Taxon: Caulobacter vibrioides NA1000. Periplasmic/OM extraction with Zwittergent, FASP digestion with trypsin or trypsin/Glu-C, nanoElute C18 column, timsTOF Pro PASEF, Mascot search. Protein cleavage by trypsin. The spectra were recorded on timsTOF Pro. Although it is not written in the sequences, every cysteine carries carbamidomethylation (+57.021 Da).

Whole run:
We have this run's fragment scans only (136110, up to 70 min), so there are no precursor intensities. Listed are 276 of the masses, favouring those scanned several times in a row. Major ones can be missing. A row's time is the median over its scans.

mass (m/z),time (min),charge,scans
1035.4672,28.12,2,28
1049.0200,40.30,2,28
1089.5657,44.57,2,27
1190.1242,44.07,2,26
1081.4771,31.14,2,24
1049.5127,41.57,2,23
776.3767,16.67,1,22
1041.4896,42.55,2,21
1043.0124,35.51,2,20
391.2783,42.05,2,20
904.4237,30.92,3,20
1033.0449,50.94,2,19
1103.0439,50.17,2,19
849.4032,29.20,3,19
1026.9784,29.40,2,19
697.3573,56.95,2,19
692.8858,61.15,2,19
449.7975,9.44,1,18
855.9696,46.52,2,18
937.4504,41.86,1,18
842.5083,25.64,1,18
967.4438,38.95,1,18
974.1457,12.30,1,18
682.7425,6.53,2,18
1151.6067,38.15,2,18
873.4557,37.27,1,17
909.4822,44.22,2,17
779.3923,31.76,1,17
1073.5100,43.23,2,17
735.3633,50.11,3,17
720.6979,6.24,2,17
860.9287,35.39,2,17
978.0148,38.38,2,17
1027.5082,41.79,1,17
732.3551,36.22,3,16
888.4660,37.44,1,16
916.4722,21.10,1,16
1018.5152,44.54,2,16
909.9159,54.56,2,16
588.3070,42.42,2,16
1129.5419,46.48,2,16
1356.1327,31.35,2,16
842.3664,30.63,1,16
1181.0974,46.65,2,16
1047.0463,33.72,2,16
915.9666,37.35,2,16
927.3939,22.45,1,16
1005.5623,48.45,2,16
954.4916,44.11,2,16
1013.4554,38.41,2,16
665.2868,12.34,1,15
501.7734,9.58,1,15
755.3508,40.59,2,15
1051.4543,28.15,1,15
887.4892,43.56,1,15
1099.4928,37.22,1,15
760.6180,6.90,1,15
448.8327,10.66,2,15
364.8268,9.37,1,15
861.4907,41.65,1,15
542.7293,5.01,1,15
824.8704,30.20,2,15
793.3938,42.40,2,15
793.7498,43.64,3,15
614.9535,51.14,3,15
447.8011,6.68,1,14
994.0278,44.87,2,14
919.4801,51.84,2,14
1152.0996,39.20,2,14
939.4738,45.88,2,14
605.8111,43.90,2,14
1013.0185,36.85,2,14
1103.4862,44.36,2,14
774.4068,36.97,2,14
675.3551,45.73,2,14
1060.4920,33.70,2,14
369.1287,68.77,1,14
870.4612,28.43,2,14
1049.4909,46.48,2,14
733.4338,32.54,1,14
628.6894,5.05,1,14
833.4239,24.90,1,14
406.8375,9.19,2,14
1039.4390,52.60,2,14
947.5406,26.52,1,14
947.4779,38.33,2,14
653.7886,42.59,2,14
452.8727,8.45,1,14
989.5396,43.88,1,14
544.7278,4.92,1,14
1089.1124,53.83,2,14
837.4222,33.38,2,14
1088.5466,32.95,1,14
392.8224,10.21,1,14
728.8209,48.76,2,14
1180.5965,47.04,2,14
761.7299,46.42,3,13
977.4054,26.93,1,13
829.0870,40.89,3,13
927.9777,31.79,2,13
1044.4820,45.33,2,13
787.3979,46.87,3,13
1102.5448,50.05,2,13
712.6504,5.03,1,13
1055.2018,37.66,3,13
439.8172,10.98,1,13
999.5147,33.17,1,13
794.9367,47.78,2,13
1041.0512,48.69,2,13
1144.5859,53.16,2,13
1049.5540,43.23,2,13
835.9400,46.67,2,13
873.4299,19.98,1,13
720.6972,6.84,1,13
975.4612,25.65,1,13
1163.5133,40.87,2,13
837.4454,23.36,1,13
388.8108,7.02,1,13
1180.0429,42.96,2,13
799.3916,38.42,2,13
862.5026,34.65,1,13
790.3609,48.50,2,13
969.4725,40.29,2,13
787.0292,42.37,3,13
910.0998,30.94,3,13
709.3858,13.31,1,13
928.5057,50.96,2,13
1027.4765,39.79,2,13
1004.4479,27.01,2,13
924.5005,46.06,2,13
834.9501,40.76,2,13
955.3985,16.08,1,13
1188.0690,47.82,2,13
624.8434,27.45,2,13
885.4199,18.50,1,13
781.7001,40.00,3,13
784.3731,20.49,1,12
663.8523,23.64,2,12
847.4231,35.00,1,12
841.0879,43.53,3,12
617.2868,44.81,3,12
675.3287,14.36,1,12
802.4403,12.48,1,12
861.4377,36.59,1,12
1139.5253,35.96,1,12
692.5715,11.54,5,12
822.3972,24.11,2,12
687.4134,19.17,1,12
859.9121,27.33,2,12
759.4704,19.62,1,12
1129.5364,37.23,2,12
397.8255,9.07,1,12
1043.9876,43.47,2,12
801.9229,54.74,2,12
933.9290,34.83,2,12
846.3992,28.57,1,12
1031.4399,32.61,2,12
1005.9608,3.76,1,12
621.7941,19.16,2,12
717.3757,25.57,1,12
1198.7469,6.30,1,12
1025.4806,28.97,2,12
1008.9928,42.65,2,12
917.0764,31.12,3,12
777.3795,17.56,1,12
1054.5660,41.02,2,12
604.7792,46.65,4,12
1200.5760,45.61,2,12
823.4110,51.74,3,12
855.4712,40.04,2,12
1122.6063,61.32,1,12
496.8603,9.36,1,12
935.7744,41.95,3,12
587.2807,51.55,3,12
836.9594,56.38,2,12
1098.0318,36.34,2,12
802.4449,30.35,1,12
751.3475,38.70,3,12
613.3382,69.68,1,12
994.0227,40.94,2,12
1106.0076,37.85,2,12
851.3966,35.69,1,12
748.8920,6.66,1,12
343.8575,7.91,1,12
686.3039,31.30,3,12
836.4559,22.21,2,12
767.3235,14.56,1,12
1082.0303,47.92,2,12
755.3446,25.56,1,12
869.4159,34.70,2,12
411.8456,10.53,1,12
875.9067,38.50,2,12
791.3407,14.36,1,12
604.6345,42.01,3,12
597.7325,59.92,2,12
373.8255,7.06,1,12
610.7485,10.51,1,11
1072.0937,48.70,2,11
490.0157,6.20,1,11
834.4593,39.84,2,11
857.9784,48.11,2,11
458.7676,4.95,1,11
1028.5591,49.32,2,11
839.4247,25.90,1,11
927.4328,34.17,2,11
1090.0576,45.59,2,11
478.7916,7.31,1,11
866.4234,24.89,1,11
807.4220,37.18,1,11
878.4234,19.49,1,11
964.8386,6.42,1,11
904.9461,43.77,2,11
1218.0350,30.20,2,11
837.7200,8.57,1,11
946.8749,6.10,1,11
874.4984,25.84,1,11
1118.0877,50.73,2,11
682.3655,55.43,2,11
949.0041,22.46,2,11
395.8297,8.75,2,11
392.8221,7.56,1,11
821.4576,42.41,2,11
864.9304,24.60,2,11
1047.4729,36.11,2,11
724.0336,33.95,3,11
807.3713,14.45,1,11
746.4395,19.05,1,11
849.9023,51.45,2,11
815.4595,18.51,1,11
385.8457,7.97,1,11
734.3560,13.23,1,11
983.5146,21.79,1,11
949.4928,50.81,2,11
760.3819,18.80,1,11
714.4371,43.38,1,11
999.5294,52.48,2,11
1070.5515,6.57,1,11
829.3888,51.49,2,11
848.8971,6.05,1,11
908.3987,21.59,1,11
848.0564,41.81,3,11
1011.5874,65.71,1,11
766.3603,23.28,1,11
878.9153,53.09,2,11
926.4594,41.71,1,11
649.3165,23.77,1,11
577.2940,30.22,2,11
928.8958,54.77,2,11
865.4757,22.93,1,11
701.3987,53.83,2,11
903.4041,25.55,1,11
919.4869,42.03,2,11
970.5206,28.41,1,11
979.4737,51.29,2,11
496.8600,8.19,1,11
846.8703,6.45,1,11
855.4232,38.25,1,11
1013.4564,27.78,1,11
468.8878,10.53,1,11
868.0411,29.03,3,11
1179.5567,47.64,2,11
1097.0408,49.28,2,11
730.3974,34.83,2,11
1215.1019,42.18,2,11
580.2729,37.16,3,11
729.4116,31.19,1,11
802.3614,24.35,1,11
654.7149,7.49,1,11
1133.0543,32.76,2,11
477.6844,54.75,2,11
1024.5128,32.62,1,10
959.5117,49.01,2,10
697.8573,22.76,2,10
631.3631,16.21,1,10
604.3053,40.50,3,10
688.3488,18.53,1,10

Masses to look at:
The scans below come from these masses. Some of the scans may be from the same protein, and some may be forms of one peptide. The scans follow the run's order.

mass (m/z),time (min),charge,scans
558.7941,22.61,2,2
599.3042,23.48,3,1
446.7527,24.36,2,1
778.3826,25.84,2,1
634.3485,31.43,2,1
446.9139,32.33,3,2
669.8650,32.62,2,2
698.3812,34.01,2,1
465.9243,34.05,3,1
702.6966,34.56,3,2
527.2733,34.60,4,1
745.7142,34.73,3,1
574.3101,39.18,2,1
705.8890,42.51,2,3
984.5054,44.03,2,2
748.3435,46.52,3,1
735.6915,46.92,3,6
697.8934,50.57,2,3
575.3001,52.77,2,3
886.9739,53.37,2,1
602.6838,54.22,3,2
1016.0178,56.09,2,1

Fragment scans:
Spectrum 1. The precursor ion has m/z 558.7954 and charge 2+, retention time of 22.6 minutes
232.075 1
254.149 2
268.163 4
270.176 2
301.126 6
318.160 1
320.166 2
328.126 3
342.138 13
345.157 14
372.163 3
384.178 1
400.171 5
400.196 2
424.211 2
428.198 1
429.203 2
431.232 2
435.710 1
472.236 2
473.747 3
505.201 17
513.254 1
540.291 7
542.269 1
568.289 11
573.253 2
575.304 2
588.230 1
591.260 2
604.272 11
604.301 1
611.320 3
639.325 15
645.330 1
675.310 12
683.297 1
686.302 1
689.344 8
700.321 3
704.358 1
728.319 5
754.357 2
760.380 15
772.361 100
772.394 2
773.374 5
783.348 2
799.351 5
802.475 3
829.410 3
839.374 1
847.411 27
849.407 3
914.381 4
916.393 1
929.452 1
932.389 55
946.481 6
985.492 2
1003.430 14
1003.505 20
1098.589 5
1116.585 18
Annotated peaks: 575.304 [y5+] | 689.344 [y6+ +N] | 760.380 [y7+ +A] | 847.411 [y8+ +S] | 424.211 [y8++] | 946.481 [y9+ +V] | 473.747 [y9++] | 1003.505 [y10+ +G] | 270.176 [b3+ +IGV] | 829.410 [y8-H2O+] | 929.452 [y9-NH3+] | 985.492 [y10-H2O+] | 839.374 [b9-H2O+] | 1116.585 [precursor+]
Proposed peptide: IGVSANDEAIK
Match confidence: firm, 99%
Source protein: MobA-like NTP transferase domain protein (CCNA_01211, A0A0H3C7K8)

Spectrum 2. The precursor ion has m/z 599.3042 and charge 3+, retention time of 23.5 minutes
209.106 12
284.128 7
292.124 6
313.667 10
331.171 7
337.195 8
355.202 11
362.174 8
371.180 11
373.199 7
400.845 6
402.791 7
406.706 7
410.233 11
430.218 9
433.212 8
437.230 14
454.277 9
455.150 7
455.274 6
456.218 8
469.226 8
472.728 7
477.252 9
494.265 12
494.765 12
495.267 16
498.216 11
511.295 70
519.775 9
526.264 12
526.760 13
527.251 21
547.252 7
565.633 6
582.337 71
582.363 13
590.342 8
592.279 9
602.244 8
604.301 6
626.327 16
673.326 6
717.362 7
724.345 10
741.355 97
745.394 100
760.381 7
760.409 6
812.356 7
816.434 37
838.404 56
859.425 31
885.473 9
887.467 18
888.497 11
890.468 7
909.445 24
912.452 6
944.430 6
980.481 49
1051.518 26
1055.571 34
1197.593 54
Annotated peaks: 454.277 [y4+] | 511.295 [y5+ +G] | 582.337 [y6+ +A] | 745.394 [y7+ +Y] | 373.199 [y7++] | 816.434 [y8+ +A] | 887.467 [y9+ +A] | 1055.571 [y11+ +PA] | 527.251 [b5+] | 626.327 [b6+ +V] | 313.667 [b6++] | 741.355 [b7+ +D] | 371.180 [b7++] | 838.404 [b8+ +P] | 909.445 [b9+ +A] | 980.481 [b10+ +A] | 1051.518 [b11+ +A] | 526.264 [b11++] | 494.265 [y5-NH3+] | 519.775 [y11-NH3++] | 362.174 [b7-H2O++] | 498.216 [PGEVD internal]
Proposed peptide: SRPGEVDPAAAYAGVAHK
Match confidence: firm, 99%
Source protein: MobA-like NTP transferase domain protein (CCNA_01211, A0A0H3C7K8)

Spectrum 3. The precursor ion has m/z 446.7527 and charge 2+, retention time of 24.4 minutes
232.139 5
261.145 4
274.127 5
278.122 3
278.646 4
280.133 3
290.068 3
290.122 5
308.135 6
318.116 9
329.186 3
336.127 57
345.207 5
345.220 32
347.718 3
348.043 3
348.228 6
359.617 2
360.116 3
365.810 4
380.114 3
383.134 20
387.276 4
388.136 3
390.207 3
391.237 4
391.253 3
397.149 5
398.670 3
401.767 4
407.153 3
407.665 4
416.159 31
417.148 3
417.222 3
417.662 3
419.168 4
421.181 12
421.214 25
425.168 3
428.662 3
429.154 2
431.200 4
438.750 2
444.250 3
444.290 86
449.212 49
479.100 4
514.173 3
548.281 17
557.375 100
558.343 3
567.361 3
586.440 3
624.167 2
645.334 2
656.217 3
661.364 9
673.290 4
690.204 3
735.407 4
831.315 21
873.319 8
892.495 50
Annotated peaks: 232.139 [y2+ +GR] | 345.220 [y3+ +I] | 444.290 [y4+ +V] | 557.375 [y5+ +L] | 347.718 [y6++ +H] | 391.237 [y7++ +S] | 336.127 [b3+ +(-17.03)-QSH] | 449.212 [b4+ +L] | 548.281 [b5+ +V] | 661.364 [b6+ +I] | 318.116 [b3-H2O+] | 431.200 [b4-H2O+] | 308.135 [a3+] | 421.214 [a4+] | 892.495 [precursor+]
Proposed peptide: (-17.03)-QSHLVIGR
Match confidence: firm, 99%
Source protein: UDP-N-acetylglucosamine--N-acetylmuramyl-(pentapeptide) pyrophosphoryl-undecaprenol N-acetylglucosamine transferase (murG, B8H091)

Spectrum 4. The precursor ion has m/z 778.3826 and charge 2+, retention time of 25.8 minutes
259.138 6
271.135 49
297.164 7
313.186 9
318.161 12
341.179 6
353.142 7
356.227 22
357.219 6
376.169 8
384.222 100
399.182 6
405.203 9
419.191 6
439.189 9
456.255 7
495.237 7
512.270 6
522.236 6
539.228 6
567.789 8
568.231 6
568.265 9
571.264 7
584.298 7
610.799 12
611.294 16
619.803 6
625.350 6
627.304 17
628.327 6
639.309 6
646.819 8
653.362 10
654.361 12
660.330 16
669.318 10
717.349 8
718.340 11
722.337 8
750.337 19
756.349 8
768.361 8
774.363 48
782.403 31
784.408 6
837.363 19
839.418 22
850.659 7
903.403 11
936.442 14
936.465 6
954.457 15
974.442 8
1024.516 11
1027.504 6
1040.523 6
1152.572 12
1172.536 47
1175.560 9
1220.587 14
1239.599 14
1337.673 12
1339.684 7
Annotated peaks: 318.161 [y3+ +VAE] | 405.203 [y4+ +S] | 717.349 [y7+ +PSQ] | 774.363 [y8+ +G] | 903.403 [y9+ +E] | 974.442 [y10+ +A] | 1172.536 [y12+ +PT] | 271.135 [b3+ +AQA] | 384.222 [b4+ +L] | 653.362 [b7+ +PTA] | 782.403 [b8+ +E] | 839.418 [b9+ +G] | 936.465 [b10+ +P] | 1337.673 [b14+] | 756.349 [y8-H2O+] | 1220.587 [b13-H2O+] | 356.227 [a4+] | 313.186 [QAL internal]
Proposed peptide: AQALPTAEGPSQSVAE
Match confidence: firm, 99%
Source protein: MobA-like NTP transferase domain protein (CCNA_01211, A0A0H3C7K8)

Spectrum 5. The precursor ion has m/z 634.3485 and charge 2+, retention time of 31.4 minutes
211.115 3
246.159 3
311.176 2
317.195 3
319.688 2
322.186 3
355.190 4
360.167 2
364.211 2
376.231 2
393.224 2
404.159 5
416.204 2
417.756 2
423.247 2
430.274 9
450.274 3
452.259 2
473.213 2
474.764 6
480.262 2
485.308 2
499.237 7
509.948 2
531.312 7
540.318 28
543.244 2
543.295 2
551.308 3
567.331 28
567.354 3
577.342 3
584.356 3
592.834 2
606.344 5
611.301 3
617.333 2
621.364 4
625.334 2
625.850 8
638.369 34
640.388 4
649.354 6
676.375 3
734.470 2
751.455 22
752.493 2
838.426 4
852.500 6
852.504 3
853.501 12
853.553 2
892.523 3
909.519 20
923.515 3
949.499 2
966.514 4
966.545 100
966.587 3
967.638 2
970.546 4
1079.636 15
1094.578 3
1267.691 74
Annotated peaks: 246.159 [y2+ +AR] | 317.195 [y3+ +A] | 430.274 [y4+ +I] | 567.331 [y5+ +H] | 638.369 [y6+ +A] | 319.688 [y6++] | 751.455 [y7+ +L] | 376.231 [y7++] | 852.504 [y8+ +T] | 909.519 [y9+ +G] | 966.545 [y10+ +G] | 1079.636 [y11+ +I] | 540.318 [y11++] | 416.204 [b5+] | 838.426 [b9+] | 311.176 [y6-NH3++] | 417.756 [y8-H2O++] | 474.764 [y10-H2O++] | 531.312 [y11-H2O++] | 499.237 [b6-H2O+] | 625.334 [precursor-H2O++] | 625.850 [precursor-NH3++] | 1267.691 [precursor+] | 322.186 [LAH internal] | 393.224 [AHIA internal]
Proposed peptide: GMIGGTLAHIAAR
Match confidence: firm, 99%
Source protein: Malate dehydrogenase (mdh, B8GVT2)

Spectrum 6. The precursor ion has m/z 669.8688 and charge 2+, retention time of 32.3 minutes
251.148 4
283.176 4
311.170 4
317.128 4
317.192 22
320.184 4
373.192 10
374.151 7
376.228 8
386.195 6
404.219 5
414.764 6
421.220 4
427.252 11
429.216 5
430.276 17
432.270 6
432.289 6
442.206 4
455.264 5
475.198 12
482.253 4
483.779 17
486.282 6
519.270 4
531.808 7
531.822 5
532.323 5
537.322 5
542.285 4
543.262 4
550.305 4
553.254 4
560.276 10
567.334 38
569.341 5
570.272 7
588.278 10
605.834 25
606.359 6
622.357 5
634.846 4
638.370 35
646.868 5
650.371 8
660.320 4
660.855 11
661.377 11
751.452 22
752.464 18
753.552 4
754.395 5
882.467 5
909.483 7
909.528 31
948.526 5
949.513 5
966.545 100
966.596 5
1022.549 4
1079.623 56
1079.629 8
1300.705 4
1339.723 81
Against scan 5, this peptide measures about 71.04 Da heavier. Recurring here: scan 5's y4+, y5+, y6+, y7+, y7++, y9+, y10+ and y11+.
Annotated peaks: 317.192 [y3+ +AAR] | 430.276 [y4+ +I] | 567.334 [y5+ +H] | 638.370 [y6+ +A] | 751.452 [y7+ +L] | 376.228 [y7++] | 909.528 [y9+ +GT] | 455.264 [y9++] | 966.545 [y10+ +G] | 483.779 [y10++] | 1079.629 [y11+ +I] | 605.834 [y12++ +M] | 373.192 [b4+] | 588.278 [b7+ +GGT] | 1022.549 [b11+] | 550.305 [y5-NH3+] | 948.526 [y10-H2O+] | 949.513 [y10-NH3+] | 531.808 [y11-NH3++] | 570.272 [b7-H2O+] | 754.395 [b9-H2O+] | 660.855 [precursor-H2O++] | 251.148 [HI internal]
Proposed peptide: AGMIGGTLAHIAAR
Match confidence: firm, 99%
Source protein: Malate dehydrogenase (mdh, B8GVT2)

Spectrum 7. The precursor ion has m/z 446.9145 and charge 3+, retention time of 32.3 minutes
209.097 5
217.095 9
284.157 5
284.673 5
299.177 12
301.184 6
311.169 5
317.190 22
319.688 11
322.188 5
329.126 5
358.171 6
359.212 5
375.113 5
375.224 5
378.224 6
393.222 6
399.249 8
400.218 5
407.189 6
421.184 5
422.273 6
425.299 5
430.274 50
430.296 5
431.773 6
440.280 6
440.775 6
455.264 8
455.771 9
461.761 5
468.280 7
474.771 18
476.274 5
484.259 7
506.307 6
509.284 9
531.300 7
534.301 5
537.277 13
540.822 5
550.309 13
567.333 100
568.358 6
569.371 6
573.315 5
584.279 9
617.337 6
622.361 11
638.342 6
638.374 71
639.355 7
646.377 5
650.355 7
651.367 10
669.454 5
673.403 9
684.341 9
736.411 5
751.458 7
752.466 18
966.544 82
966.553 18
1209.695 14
The same neutral mass as scan 6, at another charge and at about the same time. The peaks in common include scan 6's y3+, y4+, y5+, y6+, y7+, y9++ and y10+.
Annotated peaks: 317.190 [y3+ +AAR] | 430.274 [y4+ +I] | 567.333 [y5+ +H] | 638.374 [y6+ +A] | 319.688 [y6++] | 751.458 [y7+ +L] | 455.264 [y9++ +GT] | 966.544 [y10+ +G] | 550.309 [y5-NH3+] | 474.771 [y10-H2O++] | 322.188 [LAH internal] | 393.222 [AHIA internal]
Proposed peptide: AGMIGGTLAHIAAR
Match confidence: firm, 99%
Source protein: Malate dehydrogenase (mdh, B8GVT2)

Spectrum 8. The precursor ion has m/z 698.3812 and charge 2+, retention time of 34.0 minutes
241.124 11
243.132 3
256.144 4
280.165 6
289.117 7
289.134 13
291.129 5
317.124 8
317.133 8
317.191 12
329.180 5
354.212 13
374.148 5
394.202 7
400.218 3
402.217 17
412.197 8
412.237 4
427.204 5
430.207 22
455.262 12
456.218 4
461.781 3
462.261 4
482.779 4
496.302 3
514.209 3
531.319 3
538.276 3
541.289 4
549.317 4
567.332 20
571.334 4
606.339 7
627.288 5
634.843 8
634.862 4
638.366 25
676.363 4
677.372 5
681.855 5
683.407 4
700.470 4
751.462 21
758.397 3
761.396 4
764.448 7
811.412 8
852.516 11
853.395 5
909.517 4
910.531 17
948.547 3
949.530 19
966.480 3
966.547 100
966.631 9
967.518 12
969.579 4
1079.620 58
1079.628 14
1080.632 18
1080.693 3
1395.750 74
Against scan 6, the neutral mass is about 57.02 Da heavier. The peaks in common include scan 6's y3+, y5+, y6+, y7+, y9+, y9++, y10+ and y11+. Moved by the same mass: that scan's b4+ to 430.207 (b5+ here).
Annotated peaks: 317.191 [y3+ +AAR] | 567.332 [y5+ +HI] | 638.366 [y6+ +A] | 751.462 [y7+ +L] | 852.516 [y8+ +T] | 909.517 [y9+ +G] | 455.262 [y9++] | 966.547 [y10+ +G] | 1079.628 [y11+ +I] | 317.124 [b4+] | 430.207 [b5+ +I] | 758.397 [b9+] | 966.480 [b11+ +AH] | 948.547 [y10-H2O+] | 949.530 [y10-NH3+] | 531.319 [y11-H2O++] | 412.197 [b5-H2O+] | 627.288 [b8-H2O+] | 811.412 [b10-H2O+] | 402.217 [a5+] | 1395.750 [precursor+] | 329.180 [IGGT internal] | 1080.632 [y11+ isotope]
Proposed peptide: GAGMIGGTLAHIAAR
Match confidence: firm, 99%
Source protein: Malate dehydrogenase (mdh, B8GVT2)

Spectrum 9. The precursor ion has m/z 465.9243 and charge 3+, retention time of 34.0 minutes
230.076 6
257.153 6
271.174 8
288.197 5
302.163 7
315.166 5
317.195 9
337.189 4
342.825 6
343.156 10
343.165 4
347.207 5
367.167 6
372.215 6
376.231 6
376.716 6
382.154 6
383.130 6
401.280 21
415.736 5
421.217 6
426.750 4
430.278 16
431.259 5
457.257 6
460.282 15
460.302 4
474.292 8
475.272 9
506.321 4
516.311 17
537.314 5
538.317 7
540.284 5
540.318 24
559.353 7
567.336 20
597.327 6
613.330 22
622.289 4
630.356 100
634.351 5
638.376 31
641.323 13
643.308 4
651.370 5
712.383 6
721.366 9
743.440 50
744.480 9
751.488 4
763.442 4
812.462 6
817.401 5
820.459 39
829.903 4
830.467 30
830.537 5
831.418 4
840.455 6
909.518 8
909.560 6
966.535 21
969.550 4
The same neutral mass as scan 8, at another charge and at about the same time. Shared peaks include that scan's y3+, y5+, y6+, y9+ and y10+.
Annotated peaks: 317.195 [y3+ +AAR] | 430.278 [y4+ +I] | 567.336 [y5+ +H] | 638.376 [y6+ +A] | 376.231 [y7++ +L] | 426.750 [y8++ +T] | 909.518 [y9+ +G] | 966.535 [y10+ +G] | 540.318 [y11++ +I] | 634.351 [y13++ +GM] | 540.284 [b12++] | 475.272 [y10-NH3++] | 597.327 [y12-NH3++]
Proposed peptide: GAGMIGGTLAHIAAR
Match confidence: firm, 99%
Source protein: Malate dehydrogenase (mdh, B8GVT2)

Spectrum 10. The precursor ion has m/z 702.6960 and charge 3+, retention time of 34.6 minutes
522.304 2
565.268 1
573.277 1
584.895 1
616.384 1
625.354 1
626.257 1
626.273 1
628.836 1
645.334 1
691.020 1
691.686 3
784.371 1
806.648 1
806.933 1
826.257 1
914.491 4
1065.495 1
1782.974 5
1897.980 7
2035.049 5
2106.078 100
Annotated peaks: 914.491 [y8+] | 628.836 [y11++ +VDK] | 806.933 [y15++] | 1782.974 [y17+ +GL] | 1897.980 [y18+ +D] | 2035.049 [y19+ +H] | 565.268 [b6+] | 645.334 [b13++] | 2106.078 [precursor+]
Proposed peptide: AHDGLAAVDVDKPSDLDLVR
Match confidence: good, 90%
Source protein: MobA-like NTP transferase domain protein (CCNA_01211, A0A0H3C7K8)

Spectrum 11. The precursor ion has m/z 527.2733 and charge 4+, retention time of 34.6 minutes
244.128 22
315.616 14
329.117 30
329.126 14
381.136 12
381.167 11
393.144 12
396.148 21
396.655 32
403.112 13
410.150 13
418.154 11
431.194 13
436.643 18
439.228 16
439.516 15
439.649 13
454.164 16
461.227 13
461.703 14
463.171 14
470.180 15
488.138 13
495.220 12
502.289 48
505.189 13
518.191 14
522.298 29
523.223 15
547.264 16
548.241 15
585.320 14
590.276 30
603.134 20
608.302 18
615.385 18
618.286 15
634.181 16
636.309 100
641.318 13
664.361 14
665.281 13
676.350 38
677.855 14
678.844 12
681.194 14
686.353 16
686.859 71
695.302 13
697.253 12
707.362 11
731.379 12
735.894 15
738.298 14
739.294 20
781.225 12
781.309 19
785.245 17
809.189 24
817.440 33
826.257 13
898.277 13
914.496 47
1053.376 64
Annotated peaks: 502.289 [y4+] | 615.385 [y5+ +L] | 817.440 [y7+ +SD] | 914.496 [y8+ +P] | 686.353 [y12++] | 735.894 [y13++ +V] | 636.309 [b7+] | 677.855 [y12-NH3++] | 547.264 [b6-H2O+] | 641.318 [PSDLDL internal]
Proposed peptide: AHDGLAAVDVDKPSDLDLVR
Match confidence: good, 90%
Source protein: MobA-like NTP transferase domain protein (CCNA_01211, A0A0H3C7K8)

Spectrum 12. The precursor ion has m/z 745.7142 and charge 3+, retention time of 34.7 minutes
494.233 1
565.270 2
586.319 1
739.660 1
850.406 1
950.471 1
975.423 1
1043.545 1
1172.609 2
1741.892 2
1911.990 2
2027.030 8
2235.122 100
Compared with scan 10, the neutral mass is about 129.05 Da heavier. Recurring here: that scan's b6+. Shifted by that mass: scan 10's y8+ to 1043.545 (y9+ here), y17+ to 1911.990 (y18+ here), y18+ to 2027.030 (y19+ here).
Annotated peaks: 1043.545 [y9+] | 586.319 [y10++ +K] | 1741.892 [y16+] | 1911.990 [y18+ +GL] | 2027.030 [y19+ +D] | 494.233 [b5+] | 565.270 [b6+ +A] | 850.406 [b9+ +AVD] | 2235.122 [precursor+]
Proposed peptide: AHDGLAAVDVDKPSDLDLVRE
Match confidence: good, 90%
Source protein: MobA-like NTP transferase domain protein (CCNA_01211, A0A0H3C7K8)

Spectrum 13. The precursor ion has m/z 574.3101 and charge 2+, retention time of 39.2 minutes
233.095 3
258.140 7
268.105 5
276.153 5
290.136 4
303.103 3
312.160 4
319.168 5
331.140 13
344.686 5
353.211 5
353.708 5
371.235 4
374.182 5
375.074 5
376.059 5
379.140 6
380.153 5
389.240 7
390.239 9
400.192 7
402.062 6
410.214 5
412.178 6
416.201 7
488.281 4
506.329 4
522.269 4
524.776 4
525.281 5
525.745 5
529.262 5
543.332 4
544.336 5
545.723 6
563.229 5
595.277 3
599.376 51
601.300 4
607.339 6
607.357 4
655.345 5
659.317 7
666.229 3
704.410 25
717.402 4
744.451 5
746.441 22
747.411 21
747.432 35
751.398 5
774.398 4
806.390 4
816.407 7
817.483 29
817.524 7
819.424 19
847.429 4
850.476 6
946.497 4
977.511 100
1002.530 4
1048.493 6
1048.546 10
Annotated peaks: 276.153 [y2+ +EK] | 389.240 [y3+ +L] | 599.376 [y5+ +PI] | 746.441 [y6+ +F] | 817.483 [y7+ +A] | 977.511 [y8+ +C] | 1048.546 [y9+ +A] | 524.776 [y9++] | 331.140 [b3+ +VAC] | 258.140 [y2-H2O+] | 371.235 [y3-H2O+] | 379.140 [CAF internal]
Proposed peptide: VACAFPILEK
Match confidence: firm, 99%
Source protein: UDP-N-acetylglucosamine--N-acetylmuramyl-(pentapeptide) pyrophosphoryl-undecaprenol N-acetylglucosamine transferase (murG, B8H091)

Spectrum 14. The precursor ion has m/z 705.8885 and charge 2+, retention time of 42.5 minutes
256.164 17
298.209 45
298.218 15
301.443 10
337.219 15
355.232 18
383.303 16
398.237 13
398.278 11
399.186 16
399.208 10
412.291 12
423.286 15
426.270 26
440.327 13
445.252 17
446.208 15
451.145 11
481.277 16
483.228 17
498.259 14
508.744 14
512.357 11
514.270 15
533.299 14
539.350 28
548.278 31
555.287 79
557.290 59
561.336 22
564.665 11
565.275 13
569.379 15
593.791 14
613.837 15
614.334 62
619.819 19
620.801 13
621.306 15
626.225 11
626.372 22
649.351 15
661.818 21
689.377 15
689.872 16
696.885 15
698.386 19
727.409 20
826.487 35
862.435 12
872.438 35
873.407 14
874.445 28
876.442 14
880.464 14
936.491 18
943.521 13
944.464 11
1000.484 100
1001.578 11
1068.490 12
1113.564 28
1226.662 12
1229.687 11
Annotated peaks: 498.259 [y5+] | 555.287 [y6+ +G] | 872.438 [y9+ +GM(+15.99)I] | 1000.484 [y11+ +GA] | 1113.564 [y12+ +I] | 557.290 [y12++] | 1226.662 [y13+ +L] | 613.837 [y13++] | 649.351 [y14++ +A] | 298.209 [b3+ +IAL] | 539.350 [b6+ +IGA] | 399.208 [y8-H2O++] | 936.491 [y11-CH4SO+] | 548.278 [y12-H2O++] | 696.885 [precursor-H2O++] | 355.232 [ALIG internal]
Proposed peptide: IALIGAGM(+15.99)IGGTLAH
Match confidence: firm, 99%
Source protein: Malate dehydrogenase (mdh, B8GVT2)

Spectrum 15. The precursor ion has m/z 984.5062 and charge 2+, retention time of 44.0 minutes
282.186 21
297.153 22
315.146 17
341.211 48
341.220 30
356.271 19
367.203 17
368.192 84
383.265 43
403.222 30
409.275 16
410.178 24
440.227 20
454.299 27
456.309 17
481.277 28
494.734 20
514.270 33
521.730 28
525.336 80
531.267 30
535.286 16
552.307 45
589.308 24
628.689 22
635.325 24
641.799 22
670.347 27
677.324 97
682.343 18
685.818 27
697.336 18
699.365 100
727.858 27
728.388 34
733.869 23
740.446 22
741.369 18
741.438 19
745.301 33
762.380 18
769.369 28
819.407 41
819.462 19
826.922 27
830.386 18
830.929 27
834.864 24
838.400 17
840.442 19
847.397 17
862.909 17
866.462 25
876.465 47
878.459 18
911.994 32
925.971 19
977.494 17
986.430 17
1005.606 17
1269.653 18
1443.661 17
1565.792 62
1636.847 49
Annotated peaks: 403.222 [y4+] | 699.365 [y7+ +PAQ] | 977.494 [y9+ +MF] | 1443.661 [y15+] | 383.265 [b4+] | 454.299 [b5+ +A] | 525.336 [b6+ +A] | 1269.653 [b14+] | 635.325 [b14++] | 1565.792 [b17+ +PAQ] | 1636.847 [b18+ +A] | 682.343 [y7-NH3+] | 866.462 [b19-H2O++] | 341.220 [AVVA internal] | 368.192 [PAQA internal] | 481.277 [PAQAL internal]
Proposed peptide: LAVVAAGGTGGHMFPAQALAE
Match confidence: tentative, 60%
Source protein: UDP-N-acetylglucosamine--N-acetylmuramyl-(pentapeptide) pyrophosphoryl-undecaprenol N-acetylglucosamine transferase (murG, B8H091), if the peptide is right

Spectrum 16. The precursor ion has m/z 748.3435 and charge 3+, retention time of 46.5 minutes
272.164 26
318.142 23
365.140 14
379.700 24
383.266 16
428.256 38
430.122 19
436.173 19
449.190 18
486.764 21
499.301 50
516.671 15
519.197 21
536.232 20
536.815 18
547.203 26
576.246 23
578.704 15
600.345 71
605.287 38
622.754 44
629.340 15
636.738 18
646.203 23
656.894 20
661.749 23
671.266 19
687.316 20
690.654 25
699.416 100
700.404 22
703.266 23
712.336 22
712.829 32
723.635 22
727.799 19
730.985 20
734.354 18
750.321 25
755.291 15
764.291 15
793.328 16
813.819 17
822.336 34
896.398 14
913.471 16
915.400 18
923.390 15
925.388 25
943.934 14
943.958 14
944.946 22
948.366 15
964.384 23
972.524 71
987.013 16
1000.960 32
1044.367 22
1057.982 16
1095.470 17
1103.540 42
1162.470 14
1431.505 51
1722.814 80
Annotated peaks: 428.256 [y4+] | 499.301 [y5+ +A] | 600.345 [y6+ +T] | 699.416 [y7+ +V] | 972.524 [y9+ +CI] | 486.764 [y9++] | 712.336 [y14++] | 1722.814 [y17+ +ADI] | 1000.960 [y19++ +DY] | 1057.982 [y20++ +N] | 1431.505 [b14+]
Proposed peptide: GANDYADIAGADVCIVTAGVPR, carrying a potassium ion in place of a proton (+37.956 Da) at an undetermined site
Match confidence: tentative, 40%
Source protein: Malate dehydrogenase (mdh, B8GVT2), if the peptide is right

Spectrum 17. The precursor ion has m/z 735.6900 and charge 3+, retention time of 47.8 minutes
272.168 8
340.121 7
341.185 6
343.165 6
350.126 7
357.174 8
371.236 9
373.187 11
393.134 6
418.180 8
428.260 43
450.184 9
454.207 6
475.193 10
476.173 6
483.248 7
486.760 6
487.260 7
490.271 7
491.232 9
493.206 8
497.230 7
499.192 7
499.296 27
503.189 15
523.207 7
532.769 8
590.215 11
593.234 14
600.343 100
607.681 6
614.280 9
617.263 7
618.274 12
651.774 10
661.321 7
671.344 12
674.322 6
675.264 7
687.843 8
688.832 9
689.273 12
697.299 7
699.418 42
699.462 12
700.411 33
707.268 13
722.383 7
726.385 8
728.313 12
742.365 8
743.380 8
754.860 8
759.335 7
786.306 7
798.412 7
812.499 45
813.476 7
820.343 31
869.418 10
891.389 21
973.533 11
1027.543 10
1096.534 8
Annotated peaks: 272.168 [y2+ +PR] | 371.236 [y3+ +V] | 428.260 [y4+ +G] | 499.296 [y5+ +A] | 600.343 [y6+ +T] | 699.418 [y7+ +V] | 812.499 [y8+ +I] | 486.760 [y9++ +C] | 707.268 [b7+] | 820.343 [b8+ +I] | 891.389 [b9+ +A] | 798.412 [y16-H2O++] | 340.121 [b4-H2O+] | 503.189 [b5-H2O+] | 357.174 [DIAG internal] | 373.187 [VCI internal] | 487.260 [y9++ isotope]
Proposed peptide: GANDYADIAGADVCIVTAGVPR
Match confidence: firm, 99%
Source protein: Malate dehydrogenase (mdh, B8GVT2)

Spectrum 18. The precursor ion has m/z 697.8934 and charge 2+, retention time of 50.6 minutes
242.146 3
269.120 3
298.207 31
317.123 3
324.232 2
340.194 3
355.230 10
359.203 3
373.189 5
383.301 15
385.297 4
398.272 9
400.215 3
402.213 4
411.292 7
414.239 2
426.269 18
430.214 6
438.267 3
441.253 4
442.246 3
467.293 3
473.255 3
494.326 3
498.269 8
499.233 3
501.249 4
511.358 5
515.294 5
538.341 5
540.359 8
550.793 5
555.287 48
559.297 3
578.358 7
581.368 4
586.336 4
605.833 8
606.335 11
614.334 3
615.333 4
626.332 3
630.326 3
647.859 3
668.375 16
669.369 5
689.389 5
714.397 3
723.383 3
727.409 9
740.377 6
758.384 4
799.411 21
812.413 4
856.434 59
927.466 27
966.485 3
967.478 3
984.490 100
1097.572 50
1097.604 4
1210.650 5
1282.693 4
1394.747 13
Compared with scan 14, the neutral mass is about 15.99 Da lighter. Shared peaks include that scan's b3+, y5+ and y6+. Shifted by that mass, divided by the ion's charge: scan 14's y9+ to 856.434, y11+ to 984.490, y12+ to 1097.572, y13+ to 1210.650, y13++ to 605.833.
Annotated peaks: 340.194 [y3+ +LAH] | 441.253 [y4+ +T] | 498.269 [y5+ +G] | 555.287 [y6+ +G] | 668.375 [y7+ +I] | 799.411 [y8+ +M] | 400.215 [y8++] | 856.434 [y9+ +G] | 927.466 [y10+ +A] | 984.490 [y11+ +G] | 1097.572 [y12+ +I] | 1210.650 [y13+ +L] | 605.833 [y13++] | 298.207 [b3+ +IAL] | 411.292 [b4+ +I] | 727.409 [b8+] | 966.485 [y11-H2O+] | 578.358 [b7-H2O+] | 383.301 [a4+] | 689.389 [precursor-NH3++] | 355.230 [ALIG internal] | 373.189 [AGMI internal] | 606.335 [y13++ isotope]
Proposed peptide: IALIGAGMIGGTLAH
Match confidence: firm, 99%
Source protein: Malate dehydrogenase (mdh, B8GVT2)

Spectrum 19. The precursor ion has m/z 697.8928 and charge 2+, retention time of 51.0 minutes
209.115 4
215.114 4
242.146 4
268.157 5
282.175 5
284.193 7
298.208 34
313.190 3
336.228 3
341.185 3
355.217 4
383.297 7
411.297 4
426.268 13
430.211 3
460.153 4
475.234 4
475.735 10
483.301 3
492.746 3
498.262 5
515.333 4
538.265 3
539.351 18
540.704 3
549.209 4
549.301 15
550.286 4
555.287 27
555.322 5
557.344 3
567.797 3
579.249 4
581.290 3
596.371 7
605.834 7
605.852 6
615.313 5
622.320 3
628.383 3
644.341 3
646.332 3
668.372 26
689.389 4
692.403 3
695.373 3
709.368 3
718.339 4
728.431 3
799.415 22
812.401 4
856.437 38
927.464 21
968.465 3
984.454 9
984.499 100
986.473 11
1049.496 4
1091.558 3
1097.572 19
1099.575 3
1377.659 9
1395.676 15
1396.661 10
The same precursor as scan 18 and at about the same time. Shared peaks include that scan's y6+, y7+, y8+, y9+, y10+, y11+, y12+ and y13++.
Annotated peaks: 498.262 [y5+] | 555.287 [y6+ +G] | 668.372 [y7+ +I] | 799.415 [y8+ +M] | 856.437 [y9+ +G] | 927.464 [y10+ +A] | 984.499 [y11+ +G] | 492.746 [y11++] | 1097.572 [y12+ +I] | 549.301 [y12++] | 605.834 [y13++ +L] | 298.208 [b3+ +IAL] | 411.297 [b4+ +I] | 539.351 [b6+ +GA] | 596.371 [b7+ +G] | 689.389 [precursor-NH3++]
Proposed peptide: IALIGAGMIGGTLAH
Match confidence: firm, 99%
Source protein: Malate dehydrogenase (mdh, B8GVT2)

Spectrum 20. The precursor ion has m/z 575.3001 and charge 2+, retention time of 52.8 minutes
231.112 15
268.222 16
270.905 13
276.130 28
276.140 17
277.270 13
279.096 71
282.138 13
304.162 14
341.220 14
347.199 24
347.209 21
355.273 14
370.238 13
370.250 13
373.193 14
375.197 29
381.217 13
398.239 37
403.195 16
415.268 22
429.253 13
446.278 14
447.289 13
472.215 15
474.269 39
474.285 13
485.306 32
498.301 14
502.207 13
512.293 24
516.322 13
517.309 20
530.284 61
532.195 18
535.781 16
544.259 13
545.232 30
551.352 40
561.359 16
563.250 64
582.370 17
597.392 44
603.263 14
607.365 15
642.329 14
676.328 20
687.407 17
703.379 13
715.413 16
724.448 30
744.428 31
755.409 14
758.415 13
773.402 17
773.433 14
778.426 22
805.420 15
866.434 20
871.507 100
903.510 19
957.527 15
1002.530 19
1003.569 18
Annotated peaks: 279.096 [y2+ +ME] | 563.250 [y5+ +QGV] | 676.328 [y6+ +L] | 276.130 [b3+ +AGF] | 375.197 [b4+ +V] | 474.269 [b5+ +V] | 715.413 [b7+ +LQ] | 871.507 [b9+ +GV] | 1002.530 [b10+ +M] | 545.232 [y5-H2O+] | 755.409 [b8-NH3+] | 304.162 [GFV internal] | 398.239 [VLQG internal]
Proposed peptide: AGFVVLQGVME
Match confidence: firm, 99%
Source protein: UDP-N-acetylglucosamine--N-acetylmuramyl-(pentapeptide) pyrophosphoryl-undecaprenol N-acetylglucosamine transferase (murG, B8H091)

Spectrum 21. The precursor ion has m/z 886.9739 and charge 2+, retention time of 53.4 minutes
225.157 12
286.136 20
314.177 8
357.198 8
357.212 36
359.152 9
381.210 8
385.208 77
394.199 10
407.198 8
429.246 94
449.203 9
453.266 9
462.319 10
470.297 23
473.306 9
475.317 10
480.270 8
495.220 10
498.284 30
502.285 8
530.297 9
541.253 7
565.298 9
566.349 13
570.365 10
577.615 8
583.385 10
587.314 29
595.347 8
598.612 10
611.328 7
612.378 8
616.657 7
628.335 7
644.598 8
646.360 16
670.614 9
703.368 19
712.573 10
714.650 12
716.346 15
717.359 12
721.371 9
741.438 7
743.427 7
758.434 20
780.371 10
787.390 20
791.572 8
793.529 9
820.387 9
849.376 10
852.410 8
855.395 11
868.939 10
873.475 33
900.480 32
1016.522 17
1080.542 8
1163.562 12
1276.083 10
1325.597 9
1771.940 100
Annotated peaks: 429.246 [y4+] | 530.297 [y5+ +T] | 587.314 [y6+ +G] | 716.346 [y7+ +E] | 787.390 [y8+ +A] | 394.199 [y8++] | 900.480 [y9+ +I] | 286.136 [b3+ +LGD] | 385.208 [b4+ +V] | 498.284 [b5+ +I] | 758.434 [b7+ +LF] | 873.475 [b8+ +D] | 357.212 [a4+] | 470.297 [a5+] | 359.152 [AEGT internal]
Proposed peptide: LGDVILFDIAEGTPQGK
Match confidence: firm, 99%
Source protein: Malate dehydrogenase (mdh, B8GVT2)

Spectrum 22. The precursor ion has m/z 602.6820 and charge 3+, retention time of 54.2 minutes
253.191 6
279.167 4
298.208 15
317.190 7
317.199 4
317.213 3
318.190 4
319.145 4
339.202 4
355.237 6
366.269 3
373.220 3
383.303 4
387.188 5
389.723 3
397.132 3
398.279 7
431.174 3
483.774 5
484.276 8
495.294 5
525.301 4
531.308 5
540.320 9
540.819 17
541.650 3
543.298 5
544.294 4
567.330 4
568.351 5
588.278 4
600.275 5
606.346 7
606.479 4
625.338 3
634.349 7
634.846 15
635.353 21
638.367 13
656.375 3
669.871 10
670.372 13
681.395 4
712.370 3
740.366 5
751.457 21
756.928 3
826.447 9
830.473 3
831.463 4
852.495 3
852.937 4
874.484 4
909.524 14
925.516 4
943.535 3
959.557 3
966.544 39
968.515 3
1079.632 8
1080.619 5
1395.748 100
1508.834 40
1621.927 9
Against scan 9, the neutral mass is about 410.27 Da heavier. The peaks in common include that scan's y3+, y5+, y6+, y9+, y10+, y11++ and y13++.
Annotated peaks: 317.190 [y3+ +AAR] | 567.330 [y5+ +HI] | 638.367 [y6+ +A] | 751.457 [y7+ +L] | 852.495 [y8+ +T] | 909.524 [y9+ +G] | 966.544 [y10+ +G] | 483.774 [y10++] | 1079.632 [y11+ +I] | 540.320 [y11++] | 634.349 [y13++ +GM] | 669.871 [y14++ +A] | 1395.748 [y15+ +G] | 1508.834 [y16+ +I] | 1621.927 [y17+ +L] | 298.208 [b3+ +IAL] | 531.308 [y11-H2O++] | 625.338 [y13-H2O++] | 670.372 [y14++ isotope]
Proposed peptide: IALIGAGMIGGTLAHIAAR
Match confidence: firm, 99%
Source protein: Malate dehydrogenase (mdh, B8GVT2)

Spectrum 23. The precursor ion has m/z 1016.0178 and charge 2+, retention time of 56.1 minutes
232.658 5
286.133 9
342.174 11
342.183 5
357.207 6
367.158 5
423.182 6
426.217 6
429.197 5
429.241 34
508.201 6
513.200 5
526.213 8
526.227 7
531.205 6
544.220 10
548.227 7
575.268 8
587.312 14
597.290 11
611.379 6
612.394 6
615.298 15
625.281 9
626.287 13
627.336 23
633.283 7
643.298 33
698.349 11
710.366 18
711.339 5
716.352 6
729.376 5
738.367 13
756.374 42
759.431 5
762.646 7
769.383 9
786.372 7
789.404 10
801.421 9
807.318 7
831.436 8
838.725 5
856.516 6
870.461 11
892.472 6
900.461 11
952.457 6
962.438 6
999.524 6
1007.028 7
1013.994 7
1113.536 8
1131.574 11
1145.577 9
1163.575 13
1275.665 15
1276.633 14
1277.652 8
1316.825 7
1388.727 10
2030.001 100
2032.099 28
Relative to scan 21, this peptide measures about 258.09 Da heavier. Recurring here: scan 21's y4+, y6+, y7+ and y9+. Shifted by that mass: scan 21's b3+ to 544.220 (b5+ here), b4+ to 643.298 (b6+ here), b5+ to 756.374 (b7+ here), b8+ to 1131.574 (b10+ here).
Annotated peaks: 429.241 [y4+] | 587.312 [y6+ +GT] | 716.352 [y7+ +E] | 900.461 [y9+ +IA] | 1275.665 [y12+ +LFD] | 1388.727 [y13+ +I] | 429.197 [b4+] | 544.220 [b5+ +D] | 643.298 [b6+ +V] | 756.374 [b7+ +I] | 1131.574 [b10+ +LFD] | 698.349 [y7-H2O+] | 769.383 [y8-H2O+] | 526.213 [b5-H2O+] | 625.281 [b6-H2O+] | 738.367 [b7-H2O+] | 1113.536 [b10-H2O+] | 615.298 [a6+] | 1007.028 [precursor-H2O++]
Proposed peptide: EELGDVILFDIAEGTPQGK
Match confidence: good, 90%
Source protein: Malate dehydrogenase (mdh, B8GVT2)

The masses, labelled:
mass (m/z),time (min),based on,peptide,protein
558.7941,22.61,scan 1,IGVSANDEAIK,MobA-like NTP transferase domain protein (A0A0H3C7K8)
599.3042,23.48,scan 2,SRPGEVDPAAAYAGVAHK,MobA-like NTP transferase domain protein (A0A0H3C7K8)
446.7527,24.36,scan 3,(-17.03)-QSHLVIGR,murG
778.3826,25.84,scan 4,AQALPTAEGPSQSVAE,MobA-like NTP transferase domain protein (A0A0H3C7K8)
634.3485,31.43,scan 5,GMIGGTLAHIAAR,mdh
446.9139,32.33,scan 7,AGMIGGTLAHIAAR,mdh
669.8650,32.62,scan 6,AGMIGGTLAHIAAR,mdh
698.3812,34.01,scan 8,GAGMIGGTLAHIAAR,mdh
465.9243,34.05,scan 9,GAGMIGGTLAHIAAR,mdh
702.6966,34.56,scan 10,AHDGLAAVDVDKPSDLDLVR,MobA-like NTP transferase domain protein (A0A0H3C7K8)
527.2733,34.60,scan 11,AHDGLAAVDVDKPSDLDLVR,MobA-like NTP transferase domain protein (A0A0H3C7K8)
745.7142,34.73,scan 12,AHDGLAAVDVDKPSDLDLVRE,MobA-like NTP transferase domain protein (A0A0H3C7K8)
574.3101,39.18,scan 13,VACAFPILEK,murG
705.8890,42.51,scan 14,IALIGAGM(+15.99)IGGTLAH,mdh
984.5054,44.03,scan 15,LAVVAAGGTGGHMFPAQALAE (uncertain),"murG, if the peptide is right"
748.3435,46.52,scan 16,GANDYADIAGADVCIVTAGVPR with a potassium ion in place of a proton (+37.956 Da) (unlocalised) (only a guess),"mdh, if the peptide is right"
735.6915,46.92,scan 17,GANDYADIAGADVCIVTAGVPR,mdh
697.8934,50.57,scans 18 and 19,IALIGAGMIGGTLAH,mdh
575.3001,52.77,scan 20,AGFVVLQGVME,murG
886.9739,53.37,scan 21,LGDVILFDIAEGTPQGK,mdh
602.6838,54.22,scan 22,IALIGAGMIGGTLAHIAAR,mdh
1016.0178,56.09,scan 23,EELGDVILFDIAEGTPQGK,mdh

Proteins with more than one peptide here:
- Scans 1, 2, 4, 10, 11 and 12: 5 peptides of MobA-like NTP transferase domain protein (CCNA_01211, A0A0H3C7K8). These scans cover residues 44-61, 87-97, 105-120 and 258-278 of its 291 residues.
- Scans 3, 13 and 20: 3 peptides of UDP-N-acetylglucosamine--N-acetylmuramyl-(pentapeptide) pyrophosphoryl-undecaprenol N-acetylglucosamine transferase (murG, B8H091). These scans cover residues 72-82, 140-149 and 257-264 of its 361 residues. Scan 15 may belong here too.
- Scans 5, 6, 7, 8, 9, 14, 17, 18, 19, 21, 22 and 23: 8 peptides of Malate dehydrogenase (mdh, B8GVT2). These scans cover residues 6-43 and 62-83 of its 320 residues. Scan 16 may belong here too.